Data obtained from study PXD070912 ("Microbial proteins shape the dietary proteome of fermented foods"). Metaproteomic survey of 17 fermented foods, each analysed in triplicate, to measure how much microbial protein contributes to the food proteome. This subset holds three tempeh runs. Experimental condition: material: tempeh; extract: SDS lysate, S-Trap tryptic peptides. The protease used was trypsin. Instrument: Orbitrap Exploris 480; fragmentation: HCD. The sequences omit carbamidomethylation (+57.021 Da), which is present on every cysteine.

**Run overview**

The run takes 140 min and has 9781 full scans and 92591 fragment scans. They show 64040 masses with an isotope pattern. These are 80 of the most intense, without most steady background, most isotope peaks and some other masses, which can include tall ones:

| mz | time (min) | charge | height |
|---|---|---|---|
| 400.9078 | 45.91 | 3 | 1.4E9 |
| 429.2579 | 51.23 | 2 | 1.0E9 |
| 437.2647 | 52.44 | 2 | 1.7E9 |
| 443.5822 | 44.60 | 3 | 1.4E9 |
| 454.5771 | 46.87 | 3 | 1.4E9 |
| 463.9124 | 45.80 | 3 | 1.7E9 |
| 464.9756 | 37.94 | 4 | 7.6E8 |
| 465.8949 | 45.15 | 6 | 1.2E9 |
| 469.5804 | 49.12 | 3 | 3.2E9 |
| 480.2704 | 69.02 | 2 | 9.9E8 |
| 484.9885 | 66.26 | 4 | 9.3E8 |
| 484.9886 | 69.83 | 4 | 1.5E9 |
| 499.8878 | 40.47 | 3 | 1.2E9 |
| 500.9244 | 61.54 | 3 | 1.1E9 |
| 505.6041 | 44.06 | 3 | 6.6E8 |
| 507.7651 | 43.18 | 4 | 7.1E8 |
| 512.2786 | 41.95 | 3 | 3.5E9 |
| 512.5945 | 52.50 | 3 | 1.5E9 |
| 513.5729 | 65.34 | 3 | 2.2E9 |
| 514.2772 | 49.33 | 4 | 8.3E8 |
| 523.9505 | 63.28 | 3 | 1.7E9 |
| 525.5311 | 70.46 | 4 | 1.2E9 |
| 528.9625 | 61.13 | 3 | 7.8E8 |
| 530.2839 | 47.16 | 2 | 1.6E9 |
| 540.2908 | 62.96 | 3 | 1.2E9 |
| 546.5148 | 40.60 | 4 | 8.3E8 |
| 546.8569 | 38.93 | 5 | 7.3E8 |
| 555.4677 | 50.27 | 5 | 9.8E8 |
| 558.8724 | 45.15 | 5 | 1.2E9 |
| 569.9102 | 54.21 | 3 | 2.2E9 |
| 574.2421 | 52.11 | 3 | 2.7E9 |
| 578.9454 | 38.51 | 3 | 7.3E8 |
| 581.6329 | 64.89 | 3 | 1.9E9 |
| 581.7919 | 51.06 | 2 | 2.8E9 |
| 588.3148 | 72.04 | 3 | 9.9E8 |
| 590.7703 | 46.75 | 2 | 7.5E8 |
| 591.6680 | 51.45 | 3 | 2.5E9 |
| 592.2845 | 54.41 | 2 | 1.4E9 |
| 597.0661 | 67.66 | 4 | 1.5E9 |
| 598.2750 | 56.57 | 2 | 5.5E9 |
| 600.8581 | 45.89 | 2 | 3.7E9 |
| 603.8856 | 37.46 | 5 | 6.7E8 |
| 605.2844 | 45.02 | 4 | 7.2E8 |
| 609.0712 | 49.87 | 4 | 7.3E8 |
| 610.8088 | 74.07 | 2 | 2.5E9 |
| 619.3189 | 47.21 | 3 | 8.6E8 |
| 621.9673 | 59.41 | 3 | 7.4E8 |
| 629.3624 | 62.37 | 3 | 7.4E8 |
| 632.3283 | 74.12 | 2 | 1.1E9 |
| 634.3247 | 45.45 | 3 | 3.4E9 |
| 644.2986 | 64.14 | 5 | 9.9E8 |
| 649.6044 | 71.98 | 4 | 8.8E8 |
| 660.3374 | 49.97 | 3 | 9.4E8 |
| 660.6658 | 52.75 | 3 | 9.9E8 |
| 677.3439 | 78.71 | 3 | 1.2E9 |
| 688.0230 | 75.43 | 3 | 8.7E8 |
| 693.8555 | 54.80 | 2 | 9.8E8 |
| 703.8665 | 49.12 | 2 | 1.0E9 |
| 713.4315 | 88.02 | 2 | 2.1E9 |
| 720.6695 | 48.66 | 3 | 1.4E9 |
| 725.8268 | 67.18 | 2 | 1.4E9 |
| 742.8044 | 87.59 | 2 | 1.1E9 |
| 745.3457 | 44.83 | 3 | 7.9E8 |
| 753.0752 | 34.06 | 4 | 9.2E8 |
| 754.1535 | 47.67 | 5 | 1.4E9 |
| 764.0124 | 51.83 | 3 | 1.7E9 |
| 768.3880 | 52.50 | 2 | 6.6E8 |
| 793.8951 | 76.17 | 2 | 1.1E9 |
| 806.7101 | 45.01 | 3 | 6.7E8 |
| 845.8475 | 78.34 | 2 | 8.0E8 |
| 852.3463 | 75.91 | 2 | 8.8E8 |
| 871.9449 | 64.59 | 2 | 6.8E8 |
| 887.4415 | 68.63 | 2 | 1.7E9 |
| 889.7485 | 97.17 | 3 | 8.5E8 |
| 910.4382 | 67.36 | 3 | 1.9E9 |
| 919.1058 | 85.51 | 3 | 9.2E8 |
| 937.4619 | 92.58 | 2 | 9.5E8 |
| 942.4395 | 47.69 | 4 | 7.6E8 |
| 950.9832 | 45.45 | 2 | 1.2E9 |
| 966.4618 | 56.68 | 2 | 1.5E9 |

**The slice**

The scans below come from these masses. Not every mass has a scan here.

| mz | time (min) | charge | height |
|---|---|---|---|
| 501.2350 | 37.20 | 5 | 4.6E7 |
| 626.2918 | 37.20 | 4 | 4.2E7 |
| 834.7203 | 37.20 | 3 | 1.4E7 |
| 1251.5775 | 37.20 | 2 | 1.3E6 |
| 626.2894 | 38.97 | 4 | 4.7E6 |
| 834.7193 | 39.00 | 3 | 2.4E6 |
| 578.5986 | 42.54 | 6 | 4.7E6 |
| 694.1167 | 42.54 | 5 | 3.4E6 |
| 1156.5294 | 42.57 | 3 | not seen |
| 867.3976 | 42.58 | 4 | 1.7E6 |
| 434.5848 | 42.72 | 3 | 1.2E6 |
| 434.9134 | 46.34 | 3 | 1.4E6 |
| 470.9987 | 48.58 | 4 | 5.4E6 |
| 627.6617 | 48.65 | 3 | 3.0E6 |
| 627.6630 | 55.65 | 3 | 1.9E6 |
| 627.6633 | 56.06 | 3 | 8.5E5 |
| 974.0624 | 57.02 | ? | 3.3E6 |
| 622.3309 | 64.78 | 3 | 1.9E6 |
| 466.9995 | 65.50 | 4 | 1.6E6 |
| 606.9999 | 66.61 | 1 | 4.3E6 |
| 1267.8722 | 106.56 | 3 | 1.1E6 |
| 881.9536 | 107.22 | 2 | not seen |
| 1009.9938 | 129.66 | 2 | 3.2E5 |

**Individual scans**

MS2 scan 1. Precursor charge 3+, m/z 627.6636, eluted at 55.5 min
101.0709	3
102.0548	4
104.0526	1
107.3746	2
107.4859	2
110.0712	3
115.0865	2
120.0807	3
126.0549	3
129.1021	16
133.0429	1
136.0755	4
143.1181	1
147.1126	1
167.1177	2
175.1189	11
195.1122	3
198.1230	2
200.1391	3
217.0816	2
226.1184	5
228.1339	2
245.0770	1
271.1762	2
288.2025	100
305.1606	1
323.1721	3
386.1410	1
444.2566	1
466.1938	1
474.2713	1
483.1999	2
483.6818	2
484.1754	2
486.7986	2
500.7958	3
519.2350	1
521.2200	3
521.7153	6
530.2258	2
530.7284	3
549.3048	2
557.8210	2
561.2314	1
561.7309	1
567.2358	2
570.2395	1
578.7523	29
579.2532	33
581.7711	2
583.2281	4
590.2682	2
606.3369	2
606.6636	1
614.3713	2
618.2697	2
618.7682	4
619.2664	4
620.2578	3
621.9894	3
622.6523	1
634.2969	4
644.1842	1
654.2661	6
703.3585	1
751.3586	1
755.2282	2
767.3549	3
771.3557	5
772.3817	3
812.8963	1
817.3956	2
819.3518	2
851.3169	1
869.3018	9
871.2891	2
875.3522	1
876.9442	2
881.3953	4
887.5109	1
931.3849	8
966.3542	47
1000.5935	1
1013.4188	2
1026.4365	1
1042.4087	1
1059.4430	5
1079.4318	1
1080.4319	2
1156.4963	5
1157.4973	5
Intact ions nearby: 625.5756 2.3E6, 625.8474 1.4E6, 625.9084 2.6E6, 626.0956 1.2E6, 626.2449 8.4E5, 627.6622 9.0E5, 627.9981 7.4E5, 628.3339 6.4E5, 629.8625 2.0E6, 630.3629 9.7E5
Fragment annotation: 102.0548 (imm E), 104.0526 (imm M), 129.1021 (b2^2+), 133.0429 (imm C(cam)), 175.1189 (y1), 444.2566 (b7^2+), 500.7958 (b8^2+), 519.2350 (y4-CH4SO), 549.3048 (b9-NH3^2+), 557.8210 (b9^2+), 583.2281 (y4), 590.2682 (y5-CH4SO), 614.3713 (b10^2+), 621.9894 (precursor-NH3^3+), 654.2661 (y5), 703.3585 (y6-CH4SO), 767.3549 (y6), 812.8963 (y13^2+), 817.3956 (y7-CH4SO), 876.9442 (y14^2+), 881.3953 (y7), 887.5109 (b7), 1000.5935 (b8)
Possible sequences:
1. KKMEKELINLATM[Oxidation]CR (high)

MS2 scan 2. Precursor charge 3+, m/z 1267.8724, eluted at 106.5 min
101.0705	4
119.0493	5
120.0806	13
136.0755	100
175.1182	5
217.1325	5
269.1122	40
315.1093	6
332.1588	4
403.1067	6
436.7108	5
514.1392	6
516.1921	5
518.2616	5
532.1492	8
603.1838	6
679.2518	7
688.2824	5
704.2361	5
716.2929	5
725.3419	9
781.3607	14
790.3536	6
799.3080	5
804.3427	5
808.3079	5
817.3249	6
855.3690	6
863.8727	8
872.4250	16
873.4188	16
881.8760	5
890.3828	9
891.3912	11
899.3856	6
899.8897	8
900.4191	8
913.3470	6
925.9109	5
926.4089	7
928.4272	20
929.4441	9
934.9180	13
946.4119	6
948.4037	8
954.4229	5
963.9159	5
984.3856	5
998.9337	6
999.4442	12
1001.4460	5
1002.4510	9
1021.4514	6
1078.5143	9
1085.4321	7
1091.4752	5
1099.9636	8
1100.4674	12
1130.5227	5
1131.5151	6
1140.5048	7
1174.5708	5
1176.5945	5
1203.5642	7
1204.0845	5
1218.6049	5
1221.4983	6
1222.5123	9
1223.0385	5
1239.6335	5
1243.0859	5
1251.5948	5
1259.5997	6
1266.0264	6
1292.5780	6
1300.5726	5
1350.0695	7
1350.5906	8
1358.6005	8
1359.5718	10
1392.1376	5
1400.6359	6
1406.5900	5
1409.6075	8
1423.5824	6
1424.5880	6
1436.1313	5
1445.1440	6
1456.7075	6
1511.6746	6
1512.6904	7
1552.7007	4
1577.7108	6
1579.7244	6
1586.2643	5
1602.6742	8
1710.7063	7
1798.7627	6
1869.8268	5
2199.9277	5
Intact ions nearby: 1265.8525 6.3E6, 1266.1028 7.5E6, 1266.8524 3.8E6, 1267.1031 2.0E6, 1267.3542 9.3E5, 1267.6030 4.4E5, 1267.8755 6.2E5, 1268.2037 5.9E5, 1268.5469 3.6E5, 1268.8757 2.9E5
Fragment annotation: 101.0705 (imm Q), 120.0806 (imm F), 136.0755 (imm Y), 269.1122 (y2), 332.1588 (int(PFS)), 403.1067 (int(GDDD)), 518.2616 (int(PFSSV)), 781.3607 (b7), 855.3690 (b15-H2O^2+), 891.3912 (b16-NH3^2+), 899.8897 (b16^2+), 913.3470 (y8), 926.4089 (b17-H2O^2+), 928.4272 (b8), 963.9159 (b18^2+), 984.3856 (y9), 999.4442 (b19^2+), 1085.4321 (y10), 1091.4752 (b21-H2O^2+), 1100.4674 (b21^2+), 1140.5048 (b10), 1222.5123 (b23^2+), 1266.0264 (b24^2+), 1300.5726 (b25-H2O^2+), 1350.0695 (b26-H2O^2+), 1350.5906 (b26-NH3^2+), 1400.6359 (b27-H2O^2+), 1409.6075 (b27^2+), 1436.1313 (b28-H2O^2+), 1445.1440 (b28^2+), 1511.6746 (b13), 1512.6904 (b13 M+1), 1602.6742 (y15), 1710.7063 (b33^2+), 1798.7627 (b16), 1869.8268 (b17), 2199.9277 (b21)
Possible sequences:
1. GFGSEFRFPDQNEN[Deamidated]TAAGASDPFSSVTAEGDDDLYS (low)
2. GFGSEFRFPDQN[Deamidated]ENTAAGASDPFSSVTAEGDDDLYS (very low)
3. GFGSEFRFPDQ[Deamidated]NENTAAGASDPFSSVTAEGDDDLYS (very low)
Localization is not certain.

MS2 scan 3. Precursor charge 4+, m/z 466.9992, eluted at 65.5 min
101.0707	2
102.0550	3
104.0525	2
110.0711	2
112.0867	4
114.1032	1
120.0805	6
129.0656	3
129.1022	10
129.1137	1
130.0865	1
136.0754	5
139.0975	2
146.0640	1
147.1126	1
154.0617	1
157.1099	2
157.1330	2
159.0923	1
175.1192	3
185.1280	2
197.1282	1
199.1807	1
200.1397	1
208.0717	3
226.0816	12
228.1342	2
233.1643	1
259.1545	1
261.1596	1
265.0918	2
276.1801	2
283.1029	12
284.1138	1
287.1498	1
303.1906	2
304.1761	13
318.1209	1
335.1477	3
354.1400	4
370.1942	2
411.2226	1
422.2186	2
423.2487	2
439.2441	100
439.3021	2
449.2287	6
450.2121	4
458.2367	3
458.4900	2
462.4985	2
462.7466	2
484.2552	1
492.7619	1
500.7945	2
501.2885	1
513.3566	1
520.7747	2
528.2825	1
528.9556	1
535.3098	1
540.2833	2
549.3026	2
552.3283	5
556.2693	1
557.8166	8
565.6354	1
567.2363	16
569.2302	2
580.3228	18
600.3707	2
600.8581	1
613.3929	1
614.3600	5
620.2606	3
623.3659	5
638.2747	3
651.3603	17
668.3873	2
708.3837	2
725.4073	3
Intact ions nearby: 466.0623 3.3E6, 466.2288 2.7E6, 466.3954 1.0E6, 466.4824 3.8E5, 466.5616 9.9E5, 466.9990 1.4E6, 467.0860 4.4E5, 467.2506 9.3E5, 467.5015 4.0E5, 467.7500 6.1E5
Compared with scan 1, the neutral mass is about 16.00 Da lighter. Shared peaks include that scan's b2^2+, b8^2+, b9^2+, b10^2+ and y1. Shifted by that mass: that scan's y4 to 567.2363, y5 to 638.2747.
Fragment annotation: 102.0550 (imm E), 104.0525 (imm M), 112.0867 (imm R-NH3), 129.1022 (b2^2+), 129.1137 (imm R), 130.0865 (b3^3+), 157.1099 (y1-H2O), 175.1192 (y1), 318.1209 (y2-NH3), 335.1477 (y2), 370.1942 (y12^4+), 462.4985 (precursor-H2O^4+), 462.7466 (precursor-NH3^4+), 500.7945 (b8^2+), 549.3026 (b9-NH3^2+), 557.8166 (b9^2+), 567.2363 (y4), 614.3600 (b10^2+), 620.2606 (y5-H2O), 638.2747 (y5)
Possible sequences:
1. KKMEKELINLATMCR (very high)

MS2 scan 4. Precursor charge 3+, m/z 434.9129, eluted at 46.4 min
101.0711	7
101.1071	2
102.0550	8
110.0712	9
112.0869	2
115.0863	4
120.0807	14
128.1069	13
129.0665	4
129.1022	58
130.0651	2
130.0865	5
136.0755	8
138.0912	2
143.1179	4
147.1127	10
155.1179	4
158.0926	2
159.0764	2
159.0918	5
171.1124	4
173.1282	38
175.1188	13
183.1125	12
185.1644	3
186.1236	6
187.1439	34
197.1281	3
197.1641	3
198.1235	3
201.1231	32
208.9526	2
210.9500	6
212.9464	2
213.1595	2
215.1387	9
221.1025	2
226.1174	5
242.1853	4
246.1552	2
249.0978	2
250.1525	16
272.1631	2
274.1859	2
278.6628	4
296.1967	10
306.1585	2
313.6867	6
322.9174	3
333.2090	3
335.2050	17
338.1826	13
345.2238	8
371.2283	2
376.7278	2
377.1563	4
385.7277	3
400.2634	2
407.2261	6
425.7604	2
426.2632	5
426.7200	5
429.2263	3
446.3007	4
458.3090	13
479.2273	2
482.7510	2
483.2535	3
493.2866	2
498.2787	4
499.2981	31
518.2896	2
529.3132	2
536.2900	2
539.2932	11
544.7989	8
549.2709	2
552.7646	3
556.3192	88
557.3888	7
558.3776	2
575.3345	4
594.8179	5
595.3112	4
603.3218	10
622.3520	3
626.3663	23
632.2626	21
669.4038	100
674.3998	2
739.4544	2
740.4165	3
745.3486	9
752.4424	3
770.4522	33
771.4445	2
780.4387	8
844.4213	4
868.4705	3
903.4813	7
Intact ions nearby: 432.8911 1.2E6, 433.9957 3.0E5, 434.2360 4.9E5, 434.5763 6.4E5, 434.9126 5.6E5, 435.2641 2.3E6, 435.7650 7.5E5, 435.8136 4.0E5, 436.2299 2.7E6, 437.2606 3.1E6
Fragment annotation: 101.1071 (imm K), 102.0550 (imm E), 129.1022 (y1-H2O), 130.0865 (y1-NH3), 147.1127 (y1), 187.1439 (a2), 197.1281 (b2-H2O), 215.1387 (b2), 272.1631 (b3), 306.1585 (b6-H2O^2+), 333.2090 (y3), 385.7277 (y7-H2O^2+), 400.2634 (b4), 429.2263 (b8^2+), 446.3007 (y4), 536.2900 (y10-NH3^2+), 544.7989 (y10^2+), 575.3345 (y5), 674.3998 (y6), 770.4522 (y7-H2O), 903.4813 (y8)
Possible sequences:
1. TIGKN[Deamidated]NVEISVK (low)
2. TIGKNN[Deamidated]VEISVK (low)
Localization is not certain.

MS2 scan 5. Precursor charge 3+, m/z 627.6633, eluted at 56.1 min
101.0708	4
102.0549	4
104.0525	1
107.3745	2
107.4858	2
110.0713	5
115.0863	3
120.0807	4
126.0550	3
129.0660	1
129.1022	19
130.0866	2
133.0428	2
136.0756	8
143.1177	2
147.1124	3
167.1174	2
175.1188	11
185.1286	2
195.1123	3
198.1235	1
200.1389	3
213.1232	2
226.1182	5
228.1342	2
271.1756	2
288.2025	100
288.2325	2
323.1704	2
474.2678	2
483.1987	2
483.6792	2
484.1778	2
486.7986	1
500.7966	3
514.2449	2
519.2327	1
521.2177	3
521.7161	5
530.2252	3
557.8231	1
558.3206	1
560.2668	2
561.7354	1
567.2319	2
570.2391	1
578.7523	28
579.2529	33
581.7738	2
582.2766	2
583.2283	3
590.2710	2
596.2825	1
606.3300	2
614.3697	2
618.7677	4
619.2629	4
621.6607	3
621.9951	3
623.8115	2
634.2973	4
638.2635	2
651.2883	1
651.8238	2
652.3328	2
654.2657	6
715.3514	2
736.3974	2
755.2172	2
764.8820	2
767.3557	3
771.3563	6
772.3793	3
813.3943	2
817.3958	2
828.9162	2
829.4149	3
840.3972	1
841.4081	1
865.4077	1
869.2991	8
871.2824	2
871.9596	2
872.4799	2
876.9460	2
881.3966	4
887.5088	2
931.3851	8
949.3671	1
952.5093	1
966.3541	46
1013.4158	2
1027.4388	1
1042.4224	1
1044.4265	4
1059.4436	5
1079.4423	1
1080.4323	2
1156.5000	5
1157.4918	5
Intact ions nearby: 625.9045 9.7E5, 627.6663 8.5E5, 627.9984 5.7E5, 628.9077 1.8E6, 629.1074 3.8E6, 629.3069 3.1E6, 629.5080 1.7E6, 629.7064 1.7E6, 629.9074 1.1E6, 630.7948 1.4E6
Same precursor as scan 1. Shared peaks include that scan's b9^2+, b10^2+, y1, y4, y5, y6, y7 and y14^2+.
Fragment annotation: 102.0549 (imm E), 104.0525 (imm M), 129.1022 (b2^2+), 133.0428 (imm C(cam)), 175.1188 (y1), 500.7966 (b8^2+), 519.2327 (y4-CH4SO), 557.8231 (b9^2+), 558.3206 (b9^2+ M+1), 583.2283 (y4), 590.2710 (y5-CH4SO), 606.3300 (precursor-CH4SO^3+), 614.3697 (b10^2+), 621.6607 (precursor-H2O^3+), 621.9951 (precursor-NH3^3+), 654.2657 (y5), 767.3557 (y6), 817.3958 (y7-CH4SO), 876.9460 (y14^2+), 881.3966 (y7), 887.5088 (b7)
Possible sequences:
1. KKMEKELINLATM[Oxidation]CR (high)

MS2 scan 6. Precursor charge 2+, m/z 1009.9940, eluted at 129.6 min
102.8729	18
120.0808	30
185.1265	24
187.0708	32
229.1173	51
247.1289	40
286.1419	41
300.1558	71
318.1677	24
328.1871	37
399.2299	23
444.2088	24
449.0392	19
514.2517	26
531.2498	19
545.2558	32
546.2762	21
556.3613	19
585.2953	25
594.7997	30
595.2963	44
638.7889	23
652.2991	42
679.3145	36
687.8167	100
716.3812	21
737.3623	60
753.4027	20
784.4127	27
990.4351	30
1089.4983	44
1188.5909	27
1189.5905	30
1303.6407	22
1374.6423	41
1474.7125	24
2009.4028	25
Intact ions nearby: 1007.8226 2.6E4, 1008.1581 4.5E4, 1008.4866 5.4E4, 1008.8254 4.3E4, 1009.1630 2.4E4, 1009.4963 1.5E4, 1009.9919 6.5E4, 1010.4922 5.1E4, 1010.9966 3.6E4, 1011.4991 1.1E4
Fragment annotation: 229.1173 (b2), 247.1289 (y2), 286.1419 (b3), 300.1558 (y3-H2O), 318.1677 (y3), 328.1871 (int(EVV)), 444.2088 (b5), 531.2498 (b6), 546.2762 (y5), 716.3812 (y7), 990.4351 (b10), 1089.4983 (b11), 1188.5909 (b12), 1189.5905 (b12 M+1), 1374.6423 (b14)
Possible sequences:
1. DLGGTSTTQEVVDAVIDALD (very high)

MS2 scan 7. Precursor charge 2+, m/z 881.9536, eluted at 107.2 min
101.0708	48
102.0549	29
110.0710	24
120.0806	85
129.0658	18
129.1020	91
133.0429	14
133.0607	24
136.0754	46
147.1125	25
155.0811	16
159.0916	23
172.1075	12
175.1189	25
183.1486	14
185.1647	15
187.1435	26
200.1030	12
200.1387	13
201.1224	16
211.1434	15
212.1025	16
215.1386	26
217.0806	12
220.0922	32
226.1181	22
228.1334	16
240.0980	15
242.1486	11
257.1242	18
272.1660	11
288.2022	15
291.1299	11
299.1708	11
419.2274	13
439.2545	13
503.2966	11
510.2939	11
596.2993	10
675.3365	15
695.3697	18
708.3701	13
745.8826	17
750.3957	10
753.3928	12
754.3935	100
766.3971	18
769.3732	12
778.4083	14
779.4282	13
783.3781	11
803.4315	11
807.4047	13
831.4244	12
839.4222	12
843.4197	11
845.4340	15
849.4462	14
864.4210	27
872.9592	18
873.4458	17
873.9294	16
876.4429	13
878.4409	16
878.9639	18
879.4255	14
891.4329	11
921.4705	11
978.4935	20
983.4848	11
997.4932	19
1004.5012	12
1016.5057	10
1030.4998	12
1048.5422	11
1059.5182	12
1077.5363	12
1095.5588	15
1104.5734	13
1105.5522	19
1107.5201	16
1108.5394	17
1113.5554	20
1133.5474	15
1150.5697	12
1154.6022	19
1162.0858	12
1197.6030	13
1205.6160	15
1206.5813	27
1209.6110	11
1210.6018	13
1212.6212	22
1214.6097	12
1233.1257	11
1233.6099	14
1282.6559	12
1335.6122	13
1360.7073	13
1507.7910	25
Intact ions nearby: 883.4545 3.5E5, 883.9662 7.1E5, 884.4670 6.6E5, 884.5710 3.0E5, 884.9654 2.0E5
Fragment annotation: 101.0708 (a2), 102.0549 (imm E), 120.0806 (imm F), 129.0658 (b2), 133.0607 (y1), 136.0754 (imm Y), 220.0922 (y2), 240.0980 (b3-NH3), 257.1242 (b3), 291.1299 (y3), 419.2274 (int(FLAS)), 439.2545 (int(PIEV)), 510.2939 (int(PIEVA)), 596.2993 (b6), 695.3697 (b7), 766.3971 (b8), 872.9592 (precursor-H2O^2+), 873.4458 (precursor-NH3^2+), 997.4932 (y9), 1095.5588 (b11-H2O), 1113.5554 (b11), 1150.5697 (y11-NH3), 1212.6212 (b12)
Possible sequences:
1. AGQPIEVAPSYVFLASN (very high)

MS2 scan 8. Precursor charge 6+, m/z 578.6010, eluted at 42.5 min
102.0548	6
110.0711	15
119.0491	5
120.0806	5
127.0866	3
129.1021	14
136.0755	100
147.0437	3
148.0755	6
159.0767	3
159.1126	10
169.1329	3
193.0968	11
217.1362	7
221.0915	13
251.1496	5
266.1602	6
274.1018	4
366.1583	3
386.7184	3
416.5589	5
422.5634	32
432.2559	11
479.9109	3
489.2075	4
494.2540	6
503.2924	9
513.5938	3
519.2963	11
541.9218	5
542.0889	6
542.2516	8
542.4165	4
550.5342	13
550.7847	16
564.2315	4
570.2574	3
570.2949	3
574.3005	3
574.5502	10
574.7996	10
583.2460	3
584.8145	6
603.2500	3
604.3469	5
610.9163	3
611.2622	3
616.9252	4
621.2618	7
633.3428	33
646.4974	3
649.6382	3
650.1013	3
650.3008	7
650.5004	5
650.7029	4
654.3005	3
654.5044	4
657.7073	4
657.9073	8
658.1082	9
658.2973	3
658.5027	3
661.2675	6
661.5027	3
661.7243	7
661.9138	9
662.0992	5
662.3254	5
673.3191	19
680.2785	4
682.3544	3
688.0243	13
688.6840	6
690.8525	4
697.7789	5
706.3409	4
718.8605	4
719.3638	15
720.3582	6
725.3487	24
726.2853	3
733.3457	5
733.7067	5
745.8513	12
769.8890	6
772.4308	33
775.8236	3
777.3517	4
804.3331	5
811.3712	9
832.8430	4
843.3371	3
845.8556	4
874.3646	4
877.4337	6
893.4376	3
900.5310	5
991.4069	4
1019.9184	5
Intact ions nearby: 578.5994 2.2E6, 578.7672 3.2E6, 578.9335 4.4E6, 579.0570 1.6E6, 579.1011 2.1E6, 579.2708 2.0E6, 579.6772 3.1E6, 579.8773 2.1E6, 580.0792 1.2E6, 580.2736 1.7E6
Fragment annotation: 110.0711 (imm H), 136.0755 (imm Y), 159.0767 (int(GT)), 193.0968 (a2), 221.0915 (b2), 266.1602 (int(HK)), 274.1018 (int(TGD)), 366.1583 (int(PMH)), 386.7184 (y8^2+), 422.5634 (y12^3+), 432.2559 (y4), 479.9109 (y14^3+), 494.2540 (int(PMHK)), 503.2924 (y5), 513.5938 (y15^3+), 519.2963 (y10^2+), 541.9218 (y32^6+), 542.0889 (y32^6+ M+1), 542.2516 (y32^6+ M+2), 542.4165 (y32^6+ M+3), 584.8145 (y11^2+), 604.3469 (y6), 633.3428 (y12^2+), 690.8525 (y13^2+), 719.3638 (y14^2+), 769.8890 (y15^2+), 772.4308 (y8), 877.4337 (y18^2+), 900.5310 (y9)
Possible sequences:
1. YGPGYHDTDYGHGHGVGGTTGDPMHKPATAGTRV (high)

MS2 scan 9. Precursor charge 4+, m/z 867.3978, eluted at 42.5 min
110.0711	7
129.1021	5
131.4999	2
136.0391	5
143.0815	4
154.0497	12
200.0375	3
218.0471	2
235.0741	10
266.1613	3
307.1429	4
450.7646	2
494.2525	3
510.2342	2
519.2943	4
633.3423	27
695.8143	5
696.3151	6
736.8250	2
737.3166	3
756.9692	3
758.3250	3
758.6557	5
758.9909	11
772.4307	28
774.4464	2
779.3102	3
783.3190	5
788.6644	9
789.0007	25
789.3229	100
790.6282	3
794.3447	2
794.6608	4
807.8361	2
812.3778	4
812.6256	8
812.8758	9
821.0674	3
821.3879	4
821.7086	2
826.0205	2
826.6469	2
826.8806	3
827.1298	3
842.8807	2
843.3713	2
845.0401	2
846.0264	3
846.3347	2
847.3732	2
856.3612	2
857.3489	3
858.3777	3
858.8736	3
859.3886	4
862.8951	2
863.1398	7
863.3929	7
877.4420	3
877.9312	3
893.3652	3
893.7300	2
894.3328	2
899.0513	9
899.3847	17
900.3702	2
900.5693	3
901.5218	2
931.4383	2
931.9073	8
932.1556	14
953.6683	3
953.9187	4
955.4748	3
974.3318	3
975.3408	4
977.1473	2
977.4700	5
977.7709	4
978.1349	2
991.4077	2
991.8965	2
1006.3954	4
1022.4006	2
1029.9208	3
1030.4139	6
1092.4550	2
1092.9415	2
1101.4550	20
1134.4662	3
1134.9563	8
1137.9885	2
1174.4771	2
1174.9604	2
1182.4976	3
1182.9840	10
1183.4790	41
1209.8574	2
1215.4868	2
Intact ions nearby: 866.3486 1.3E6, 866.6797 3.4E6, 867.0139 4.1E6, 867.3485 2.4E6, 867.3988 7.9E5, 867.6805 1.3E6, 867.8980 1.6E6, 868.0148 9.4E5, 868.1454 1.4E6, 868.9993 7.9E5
The same neutral mass as scan 8, in a different charge state and at about the same time. Recurring here: scan 8's y8, y10^2+, y12^2+ and y18^2+.
Fragment annotation: 110.0711 (imm H), 450.7646 (y9^2+), 494.2525 (int(PMHK)), 519.2943 (y10^2+), 633.3423 (y12^2+), 772.4307 (y8), 779.3102 (b14^2+), 807.8361 (b15^2+), 812.3778 (y32^4+), 812.6256 (y32^4+ M+1), 812.8758 (y32^4+ M+2), 821.0674 (y25^3+), 856.3612 (b25^3+), 857.3489 (b16^2+), 862.8951 (precursor-H2O^4+), 863.1398 (precursor-NH3^4+), 863.3929 (precursor-NH3^4+ M+1), 877.4420 (y18^2+), 899.0513 (b26^3+), 899.3847 (b26^3+ M+1), 931.4383 (y28^3+), 955.4748 (y20^2+), 1006.3954 (b9), 1092.4550 (b22-H2O^2+), 1101.4550 (b22^2+), 1215.4868 (b24^2+)
Possible sequences:
1. YGPGYHDTDYGHGHGVGGTTGDPMHKPATAGTRV (high)

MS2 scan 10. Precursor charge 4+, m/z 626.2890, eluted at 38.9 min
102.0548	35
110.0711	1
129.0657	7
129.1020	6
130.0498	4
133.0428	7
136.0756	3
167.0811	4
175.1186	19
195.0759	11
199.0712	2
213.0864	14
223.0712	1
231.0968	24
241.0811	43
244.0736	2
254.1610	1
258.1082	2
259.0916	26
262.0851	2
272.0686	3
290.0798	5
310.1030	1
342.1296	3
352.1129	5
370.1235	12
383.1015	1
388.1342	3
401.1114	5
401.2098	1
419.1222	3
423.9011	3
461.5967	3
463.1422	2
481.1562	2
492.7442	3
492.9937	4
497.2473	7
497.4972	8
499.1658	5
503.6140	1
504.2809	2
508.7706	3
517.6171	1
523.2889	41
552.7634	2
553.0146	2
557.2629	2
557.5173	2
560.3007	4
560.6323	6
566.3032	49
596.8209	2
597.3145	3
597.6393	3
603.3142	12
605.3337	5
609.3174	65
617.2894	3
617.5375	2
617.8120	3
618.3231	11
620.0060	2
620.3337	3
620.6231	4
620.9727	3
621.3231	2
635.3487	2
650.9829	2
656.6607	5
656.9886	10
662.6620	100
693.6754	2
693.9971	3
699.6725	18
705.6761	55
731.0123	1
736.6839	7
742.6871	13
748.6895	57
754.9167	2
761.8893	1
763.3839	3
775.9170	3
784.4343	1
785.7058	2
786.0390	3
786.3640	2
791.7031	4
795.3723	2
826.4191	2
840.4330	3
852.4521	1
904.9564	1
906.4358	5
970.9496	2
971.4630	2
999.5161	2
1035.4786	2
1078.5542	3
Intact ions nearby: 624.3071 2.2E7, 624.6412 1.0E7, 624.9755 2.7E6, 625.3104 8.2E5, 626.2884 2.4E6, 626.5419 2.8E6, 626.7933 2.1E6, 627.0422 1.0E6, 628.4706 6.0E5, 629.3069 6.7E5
Fragment annotation: 102.0548 (a1), 110.0711 (imm H), 133.0428 (imm C(cam)), 175.1186 (y1), 231.0968 (a2), 241.0811 (b2-H2O), 254.1610 (int(PR)), 259.0916 (b2), 262.0851 (int(EC-CO)), 272.0686 (int(EC-H2O)), 290.0798 (int(EC)), 370.1235 (b3-H2O), 388.1342 (b3), 401.1114 (int(EEC-H2O)), 401.2098 (y3), 419.1222 (int(EEC)), 423.9011 (y10^3+), 461.5967 (y11^3+), 499.1658 (b4-H2O), 504.2809 (y12^3+), 508.7706 (y8^2+), 523.2889 (y13^3+), 566.3032 (y14^3+), 609.3174 (y15^3+), 635.3487 (y10^2+), 662.6620 (y16^3+), 705.6761 (y17^3+), 748.6895 (y18^3+), 763.3839 (y6), 775.9170 (y13-NH3^2+), 784.4343 (y13^2+), 791.7031 (y19^3+), 840.4330 (y14-NH3^2+), 904.9564 (y15-NH3^2+), 999.5161 (y8-NH3)
Possible sequences:
1. EEEECEEGQIPRPRPQHPER (very high)

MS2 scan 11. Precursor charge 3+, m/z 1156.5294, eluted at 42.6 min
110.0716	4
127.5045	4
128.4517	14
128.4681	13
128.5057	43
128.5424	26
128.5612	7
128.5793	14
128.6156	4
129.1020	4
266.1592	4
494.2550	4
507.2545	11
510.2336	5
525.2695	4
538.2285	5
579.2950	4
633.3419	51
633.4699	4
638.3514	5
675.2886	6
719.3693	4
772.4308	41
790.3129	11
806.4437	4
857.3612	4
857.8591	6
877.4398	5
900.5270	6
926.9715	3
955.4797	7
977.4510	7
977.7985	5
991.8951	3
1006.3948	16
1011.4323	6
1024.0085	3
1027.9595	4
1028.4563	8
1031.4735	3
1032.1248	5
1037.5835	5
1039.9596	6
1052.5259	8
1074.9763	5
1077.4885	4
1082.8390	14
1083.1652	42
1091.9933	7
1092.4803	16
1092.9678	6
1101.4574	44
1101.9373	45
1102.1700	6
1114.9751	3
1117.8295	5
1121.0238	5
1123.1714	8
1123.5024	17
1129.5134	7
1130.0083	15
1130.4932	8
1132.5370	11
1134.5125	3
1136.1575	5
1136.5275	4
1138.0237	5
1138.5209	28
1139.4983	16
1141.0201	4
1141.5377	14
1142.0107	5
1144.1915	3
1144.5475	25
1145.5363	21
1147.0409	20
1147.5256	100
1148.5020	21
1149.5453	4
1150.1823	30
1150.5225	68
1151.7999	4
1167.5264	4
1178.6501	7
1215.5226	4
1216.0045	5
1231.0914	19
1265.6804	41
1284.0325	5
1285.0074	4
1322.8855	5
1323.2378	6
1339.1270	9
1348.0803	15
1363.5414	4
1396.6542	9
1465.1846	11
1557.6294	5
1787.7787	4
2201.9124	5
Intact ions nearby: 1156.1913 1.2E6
Fragment annotation: 110.0716 (imm H), 494.2550 (int(PMHK)), 510.2336 (a5), 538.2285 (b5), 633.3419 (y12^2+), 675.2886 (b6), 719.3693 (y14^2+), 772.4308 (y8), 790.3129 (b7), 857.3612 (b16^2+), 857.8591 (b16^2+ M+1), 877.4398 (y18^2+), 900.5270 (y9), 926.9715 (y19^2+), 955.4797 (y20^2+), 1006.3948 (b9), 1024.0085 (y21^2+), 1037.5835 (y10), 1052.5259 (y22^2+), 1082.8390 (y32^3+), 1083.1652 (y32^3+ M+1), 1101.4574 (b22^2+), 1149.5453 (y24^2+), 1150.1823 (precursor-H2O^3+), 1150.5225 (precursor-NH3^3+), 1231.0914 (y25^2+), 1265.6804 (y12), 1284.0325 (b25^2+), 1339.1270 (y27^2+), 1348.0803 (b26^2+), 1363.5414 (b12), 1396.6542 (y28^2+), 1465.1846 (y29^2+), 1557.6294 (b14), 2201.9124 (b22)
Possible sequences:
1. YGPGYHDTDYGHGHGVGGTTGDPMHKPATAGTRV picked at isotope +1 (high)

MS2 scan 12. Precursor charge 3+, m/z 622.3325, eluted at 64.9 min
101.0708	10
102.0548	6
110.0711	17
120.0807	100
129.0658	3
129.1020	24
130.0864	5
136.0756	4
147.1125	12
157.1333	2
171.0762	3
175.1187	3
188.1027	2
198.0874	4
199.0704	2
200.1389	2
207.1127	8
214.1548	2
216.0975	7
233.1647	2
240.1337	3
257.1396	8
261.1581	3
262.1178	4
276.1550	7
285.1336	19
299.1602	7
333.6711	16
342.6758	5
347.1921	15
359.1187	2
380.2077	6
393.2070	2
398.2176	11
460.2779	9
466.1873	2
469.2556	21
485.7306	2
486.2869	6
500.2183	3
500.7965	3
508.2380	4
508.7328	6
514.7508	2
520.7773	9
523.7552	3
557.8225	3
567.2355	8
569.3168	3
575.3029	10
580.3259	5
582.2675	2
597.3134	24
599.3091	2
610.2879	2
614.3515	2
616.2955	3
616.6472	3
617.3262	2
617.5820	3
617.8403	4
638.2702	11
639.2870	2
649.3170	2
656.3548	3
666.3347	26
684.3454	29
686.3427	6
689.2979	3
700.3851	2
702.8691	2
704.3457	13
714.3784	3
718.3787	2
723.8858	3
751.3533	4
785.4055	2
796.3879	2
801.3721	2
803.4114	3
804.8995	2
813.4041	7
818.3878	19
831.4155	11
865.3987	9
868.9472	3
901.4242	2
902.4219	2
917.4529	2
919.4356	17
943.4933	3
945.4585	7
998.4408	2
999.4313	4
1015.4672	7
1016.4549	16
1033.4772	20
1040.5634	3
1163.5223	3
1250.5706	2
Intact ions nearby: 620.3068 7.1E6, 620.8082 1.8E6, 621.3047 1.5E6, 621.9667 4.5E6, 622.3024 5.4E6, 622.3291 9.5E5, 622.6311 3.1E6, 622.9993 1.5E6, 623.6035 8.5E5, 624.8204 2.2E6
The same neutral mass as scan 3, at another charge. The peaks in common include that scan's b2^2+, b8^2+, b9^2+, b10^2+, y1, y4 and y5.
Fragment annotation: 102.0548 (imm E), 129.1020 (b2^2+), 175.1187 (y1), 466.1873 (y3), 500.7965 (b8^2+), 557.8225 (b9^2+), 567.2355 (y4), 614.3515 (b10^2+), 616.6472 (precursor-NH3^3+), 638.2702 (y5), 666.3347 (y11-NH3^2+), 751.3533 (y6), 796.3879 (y13-NH3^2+), 804.8995 (y13^2+), 865.3987 (y7), 868.9472 (y14^2+)
Possible sequences:
1. KKMEKELINLATMCR (high)
Looks chimeric with: HFLAQSFNTNEDIAEK [z=3] - 147.1125 (y1), 276.1550 (y2), 285.1336 (b2), 347.1921 (y3), 398.2176 (b3), 460.2779 (y4), 469.2556 (b4), 575.3029 (y5), 597.3134 (b5), 684.3454 (b6), 704.3457 (y6), 818.3878 (y7), 831.4155 (b7), 919.4356 (y8), 945.4585 (b8), 1033.4772 (y9)

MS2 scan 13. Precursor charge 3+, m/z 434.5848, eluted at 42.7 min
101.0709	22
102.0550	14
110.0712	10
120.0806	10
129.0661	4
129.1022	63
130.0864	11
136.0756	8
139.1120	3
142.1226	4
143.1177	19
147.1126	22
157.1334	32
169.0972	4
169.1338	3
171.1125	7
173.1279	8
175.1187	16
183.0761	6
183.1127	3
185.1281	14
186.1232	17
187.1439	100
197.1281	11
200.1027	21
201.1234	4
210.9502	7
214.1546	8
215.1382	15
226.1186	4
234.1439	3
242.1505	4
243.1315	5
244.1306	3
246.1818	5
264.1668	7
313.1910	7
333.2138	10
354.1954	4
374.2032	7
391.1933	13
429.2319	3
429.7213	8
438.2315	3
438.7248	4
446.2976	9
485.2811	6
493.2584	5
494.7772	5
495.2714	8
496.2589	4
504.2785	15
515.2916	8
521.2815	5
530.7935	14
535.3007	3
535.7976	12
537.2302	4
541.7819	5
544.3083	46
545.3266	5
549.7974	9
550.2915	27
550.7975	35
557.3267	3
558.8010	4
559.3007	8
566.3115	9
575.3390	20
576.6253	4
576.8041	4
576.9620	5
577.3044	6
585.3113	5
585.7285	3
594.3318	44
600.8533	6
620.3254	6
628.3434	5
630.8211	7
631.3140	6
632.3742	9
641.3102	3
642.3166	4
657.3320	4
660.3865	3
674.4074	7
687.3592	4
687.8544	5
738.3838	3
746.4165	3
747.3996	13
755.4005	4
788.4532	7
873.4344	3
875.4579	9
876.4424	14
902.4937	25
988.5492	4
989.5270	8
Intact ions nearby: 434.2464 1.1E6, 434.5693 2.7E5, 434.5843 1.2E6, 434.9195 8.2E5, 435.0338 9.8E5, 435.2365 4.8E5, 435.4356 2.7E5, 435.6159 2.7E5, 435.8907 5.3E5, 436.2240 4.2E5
Fragment annotation: 102.0550 (imm E), 129.1022 (y1-H2O), 130.0864 (y1-NH3), 147.1126 (y1), 187.1439 (a2), 197.1281 (b2-H2O), 215.1382 (b2), 246.1818 (y2), 333.2138 (y3), 429.2319 (int(VEIS)), 446.2976 (y4), 535.3007 (y10-H2O^2+), 535.7976 (y10-NH3^2+), 544.3083 (y10^2+), 557.3267 (y5-H2O), 575.3390 (y5), 600.8533 (y11^2+), 628.3434 (b6), 674.4074 (y6), 788.4532 (y7), 902.4937 (y8)
Possible sequences:
1. TIGKNNVEISVK (very high)
Looks chimeric with: LAQIENKLSER [z=3] - 175.1187 (y1), 185.1281 (b2), 391.1933 (y3), 504.2785 (y4), 632.3742 (y5), 746.4165 (y6), 875.4579 (y7), 988.5492 (y8)

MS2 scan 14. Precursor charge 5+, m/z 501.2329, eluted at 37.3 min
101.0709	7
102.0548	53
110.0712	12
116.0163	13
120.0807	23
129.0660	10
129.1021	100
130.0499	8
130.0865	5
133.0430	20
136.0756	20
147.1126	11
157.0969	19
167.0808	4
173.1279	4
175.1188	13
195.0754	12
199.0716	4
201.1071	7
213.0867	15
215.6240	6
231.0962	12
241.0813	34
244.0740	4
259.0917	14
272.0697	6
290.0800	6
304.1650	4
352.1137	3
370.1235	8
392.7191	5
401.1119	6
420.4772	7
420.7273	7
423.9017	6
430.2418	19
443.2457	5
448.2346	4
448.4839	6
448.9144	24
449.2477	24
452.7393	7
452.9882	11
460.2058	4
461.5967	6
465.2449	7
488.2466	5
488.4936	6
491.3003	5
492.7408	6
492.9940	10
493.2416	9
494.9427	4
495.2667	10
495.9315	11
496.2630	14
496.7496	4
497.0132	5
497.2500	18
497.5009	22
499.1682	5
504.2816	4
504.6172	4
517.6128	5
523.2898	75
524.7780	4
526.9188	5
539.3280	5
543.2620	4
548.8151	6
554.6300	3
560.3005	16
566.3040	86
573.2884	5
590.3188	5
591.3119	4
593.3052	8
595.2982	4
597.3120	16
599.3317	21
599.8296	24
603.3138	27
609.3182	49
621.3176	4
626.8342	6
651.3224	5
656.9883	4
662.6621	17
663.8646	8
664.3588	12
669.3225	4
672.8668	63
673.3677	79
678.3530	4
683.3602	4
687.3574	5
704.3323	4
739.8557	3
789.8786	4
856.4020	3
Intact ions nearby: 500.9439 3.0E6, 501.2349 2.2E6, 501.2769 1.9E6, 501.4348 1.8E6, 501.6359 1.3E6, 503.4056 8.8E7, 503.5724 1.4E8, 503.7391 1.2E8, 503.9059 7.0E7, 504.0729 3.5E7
The same neutral mass as scan 10, at another charge, but 2 min earlier. The peaks in common include that scan's y1, y10^3+, y11^3+, y12^3+, y13^3+, y14^3+, y15^3+ and y16^3+.
Fragment annotation: 101.0709 (imm Q), 102.0548 (a1), 110.0712 (imm H), 133.0430 (imm C(cam)), 175.1188 (y1), 231.0962 (a2), 241.0813 (b2-H2O), 259.0917 (b2), 304.1650 (y2), 370.1235 (b3-H2O), 423.9017 (y10^3+), 461.5967 (y11^3+), 499.1682 (b4-H2O), 504.2816 (y12^3+), 504.6172 (y12^3+ M+1), 523.2898 (y13^3+), 566.3040 (y14^3+), 609.3182 (y15^3+), 626.8342 (y10-NH3^2+), 662.6621 (y16^3+)
Possible sequences:
1. EEEECEEGQIPRPRPQHPER (very high)

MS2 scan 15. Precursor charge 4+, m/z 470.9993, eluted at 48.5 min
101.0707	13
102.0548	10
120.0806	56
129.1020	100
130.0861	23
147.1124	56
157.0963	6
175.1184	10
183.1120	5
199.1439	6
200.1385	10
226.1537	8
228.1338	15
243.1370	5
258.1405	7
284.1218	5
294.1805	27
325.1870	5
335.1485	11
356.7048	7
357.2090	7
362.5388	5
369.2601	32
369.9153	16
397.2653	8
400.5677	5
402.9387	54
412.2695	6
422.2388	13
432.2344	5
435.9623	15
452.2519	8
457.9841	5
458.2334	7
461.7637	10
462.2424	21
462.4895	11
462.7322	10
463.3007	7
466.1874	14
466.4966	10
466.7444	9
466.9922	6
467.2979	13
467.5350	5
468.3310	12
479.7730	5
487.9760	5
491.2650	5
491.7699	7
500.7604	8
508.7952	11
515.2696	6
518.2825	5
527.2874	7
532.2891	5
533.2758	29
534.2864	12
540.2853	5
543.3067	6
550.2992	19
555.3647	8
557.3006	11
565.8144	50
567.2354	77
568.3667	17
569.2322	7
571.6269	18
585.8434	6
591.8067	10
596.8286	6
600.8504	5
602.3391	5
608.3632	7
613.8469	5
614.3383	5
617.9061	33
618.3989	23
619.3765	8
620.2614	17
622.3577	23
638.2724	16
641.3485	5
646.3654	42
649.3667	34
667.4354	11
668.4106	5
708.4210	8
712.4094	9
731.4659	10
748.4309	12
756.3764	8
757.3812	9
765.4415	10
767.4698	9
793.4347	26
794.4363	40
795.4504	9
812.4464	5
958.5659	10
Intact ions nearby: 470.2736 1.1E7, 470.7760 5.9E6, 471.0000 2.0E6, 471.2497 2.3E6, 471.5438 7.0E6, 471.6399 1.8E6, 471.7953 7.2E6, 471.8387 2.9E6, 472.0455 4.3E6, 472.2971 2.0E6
Relative to scan 12, the neutral mass is about 15.99 Da heavier. Shared peaks include that scan's b2^2+, y1, y3, y4 and y5. Shifted by that mass, divided by the ion's charge: that scan's b8^2+ to 508.7952, b9^2+ to 565.8144, b10^2+ to 622.3577.
Fragment annotation: 102.0548 (imm E), 129.1020 (b2^2+), 175.1184 (y1), 284.1218 (y4^2+), 335.1485 (y2), 452.2519 (b7^2+), 466.1874 (y3), 466.4966 (precursor-H2O^4+), 466.7444 (precursor-NH3^4+), 466.9922 (precursor-NH3^4+ M+1), 508.7952 (b8^2+), 515.2696 (b4-H2O), 533.2758 (b4), 557.3006 (b9-NH3^2+), 565.8144 (b9^2+), 567.2354 (y4), 613.8469 (b10-NH3^2+), 620.2614 (y5-H2O), 622.3577 (b10^2+), 638.2724 (y5), 649.3667 (b11-NH3^2+)
Possible sequences:
1. KKM[Oxidation]EKELINLATMCR (very high)
Looks chimeric with: RLVVSKNKPLVVQFQK [z=4] - 147.1124 (y1), 369.2601 (b3), 422.2388 (y3), 468.3310 (b4), 550.2992 (y4), 748.4309 (y6), 958.5659 (y8)

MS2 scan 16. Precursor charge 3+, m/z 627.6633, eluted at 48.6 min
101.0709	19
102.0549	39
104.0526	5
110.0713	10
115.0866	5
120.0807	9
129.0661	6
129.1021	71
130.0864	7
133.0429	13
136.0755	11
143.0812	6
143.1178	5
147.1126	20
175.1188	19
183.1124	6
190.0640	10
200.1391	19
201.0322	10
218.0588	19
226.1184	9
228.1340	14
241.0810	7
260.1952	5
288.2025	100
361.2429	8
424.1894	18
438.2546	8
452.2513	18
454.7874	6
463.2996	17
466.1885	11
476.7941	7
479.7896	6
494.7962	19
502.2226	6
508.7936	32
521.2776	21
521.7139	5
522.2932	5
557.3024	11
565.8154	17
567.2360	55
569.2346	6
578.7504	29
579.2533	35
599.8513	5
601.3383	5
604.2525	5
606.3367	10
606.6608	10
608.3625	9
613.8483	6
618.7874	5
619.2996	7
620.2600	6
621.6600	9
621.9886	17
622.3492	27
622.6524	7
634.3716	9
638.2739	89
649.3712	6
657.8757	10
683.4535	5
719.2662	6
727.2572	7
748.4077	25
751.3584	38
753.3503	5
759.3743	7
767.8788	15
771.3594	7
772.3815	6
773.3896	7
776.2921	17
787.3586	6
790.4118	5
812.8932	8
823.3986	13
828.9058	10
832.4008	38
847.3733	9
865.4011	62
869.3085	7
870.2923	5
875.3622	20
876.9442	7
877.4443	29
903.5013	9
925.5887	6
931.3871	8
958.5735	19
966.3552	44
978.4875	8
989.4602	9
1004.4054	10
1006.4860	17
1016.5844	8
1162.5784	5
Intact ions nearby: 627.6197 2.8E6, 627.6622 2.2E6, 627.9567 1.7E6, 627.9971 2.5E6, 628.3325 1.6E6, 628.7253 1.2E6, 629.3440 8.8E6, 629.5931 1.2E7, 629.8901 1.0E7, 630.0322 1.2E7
Same precursor as scan 5, but 7 min earlier. A modification may sit on another residue here, which would move the fragments between the two sites. The peaks in common include scan 5's b2^2+, y1 and y14^2+.
Fragment annotation: 102.0549 (imm E), 104.0526 (imm M), 129.1021 (b2^2+), 133.0429 (imm C(cam)), 175.1188 (y1), 452.2513 (b7^2+), 466.1885 (y3), 508.7936 (b8^2+), 557.3024 (b9-NH3^2+), 565.8154 (b9^2+), 567.2360 (y4), 613.8483 (b10-NH3^2+), 620.2600 (y5-H2O), 621.6600 (precursor-H2O^3+), 621.9886 (precursor-NH3^3+), 638.2739 (y5), 657.8757 (b11^2+), 751.3584 (y6), 773.3896 (b6-NH3), 790.4118 (b6), 812.8932 (y13^2+), 865.4011 (y7), 876.9442 (y14^2+), 903.5013 (b7), 978.4875 (y8), 1016.5844 (b8)
Possible sequences:
1. KKM[Oxidation]EKELINLATMCR (very high)

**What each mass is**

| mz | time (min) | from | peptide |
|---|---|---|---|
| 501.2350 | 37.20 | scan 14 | EEEECEEGQIPRPRPQHPER |
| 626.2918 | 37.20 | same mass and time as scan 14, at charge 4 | EEEECEEGQIPRPRPQHPER |
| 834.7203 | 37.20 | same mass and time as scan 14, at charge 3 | EEEECEEGQIPRPRPQHPER |
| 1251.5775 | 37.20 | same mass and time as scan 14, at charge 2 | EEEECEEGQIPRPRPQHPER |
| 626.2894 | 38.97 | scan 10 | EEEECEEGQIPRPRPQHPER |
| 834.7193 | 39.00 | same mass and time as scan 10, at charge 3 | EEEECEEGQIPRPRPQHPER |
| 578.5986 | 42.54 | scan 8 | YGPGYHDTDYGHGHGVGGTTGDPMHKPATAGTRV |
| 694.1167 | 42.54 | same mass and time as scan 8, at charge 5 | YGPGYHDTDYGHGHGVGGTTGDPMHKPATAGTRV |
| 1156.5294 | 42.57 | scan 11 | YGPGYHDTDYGHGHGVGGTTGDPMHKPATAGTRV picked at isotope +1 |
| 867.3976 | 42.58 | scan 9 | YGPGYHDTDYGHGHGVGGTTGDPMHKPATAGTRV |
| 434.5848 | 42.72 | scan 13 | TIGKNNVEISVK |
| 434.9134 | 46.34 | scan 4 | TIGKN[Deamidated]NVEISVK (site uncertain) |
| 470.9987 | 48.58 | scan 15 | KKM[Oxidation]EKELINLATMCR |
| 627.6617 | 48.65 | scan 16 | KKM[Oxidation]EKELINLATMCR |
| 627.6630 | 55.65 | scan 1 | KKMEKELINLATM[Oxidation]CR |
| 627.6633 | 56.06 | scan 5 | KKMEKELINLATM[Oxidation]CR |
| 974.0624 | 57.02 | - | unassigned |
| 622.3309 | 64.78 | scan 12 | KKMEKELINLATMCR |
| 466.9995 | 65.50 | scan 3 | KKMEKELINLATMCR |
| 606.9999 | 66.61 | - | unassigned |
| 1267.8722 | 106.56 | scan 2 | GFGSEFRFPDQNEN[Deamidated]TAAGASDPFSSVTAEGDDDLYS (only a guess) |
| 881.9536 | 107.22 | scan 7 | AGQPIEVAPSYVFLASN |
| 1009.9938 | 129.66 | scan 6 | DLGGTSTTQEVVDAVIDALD |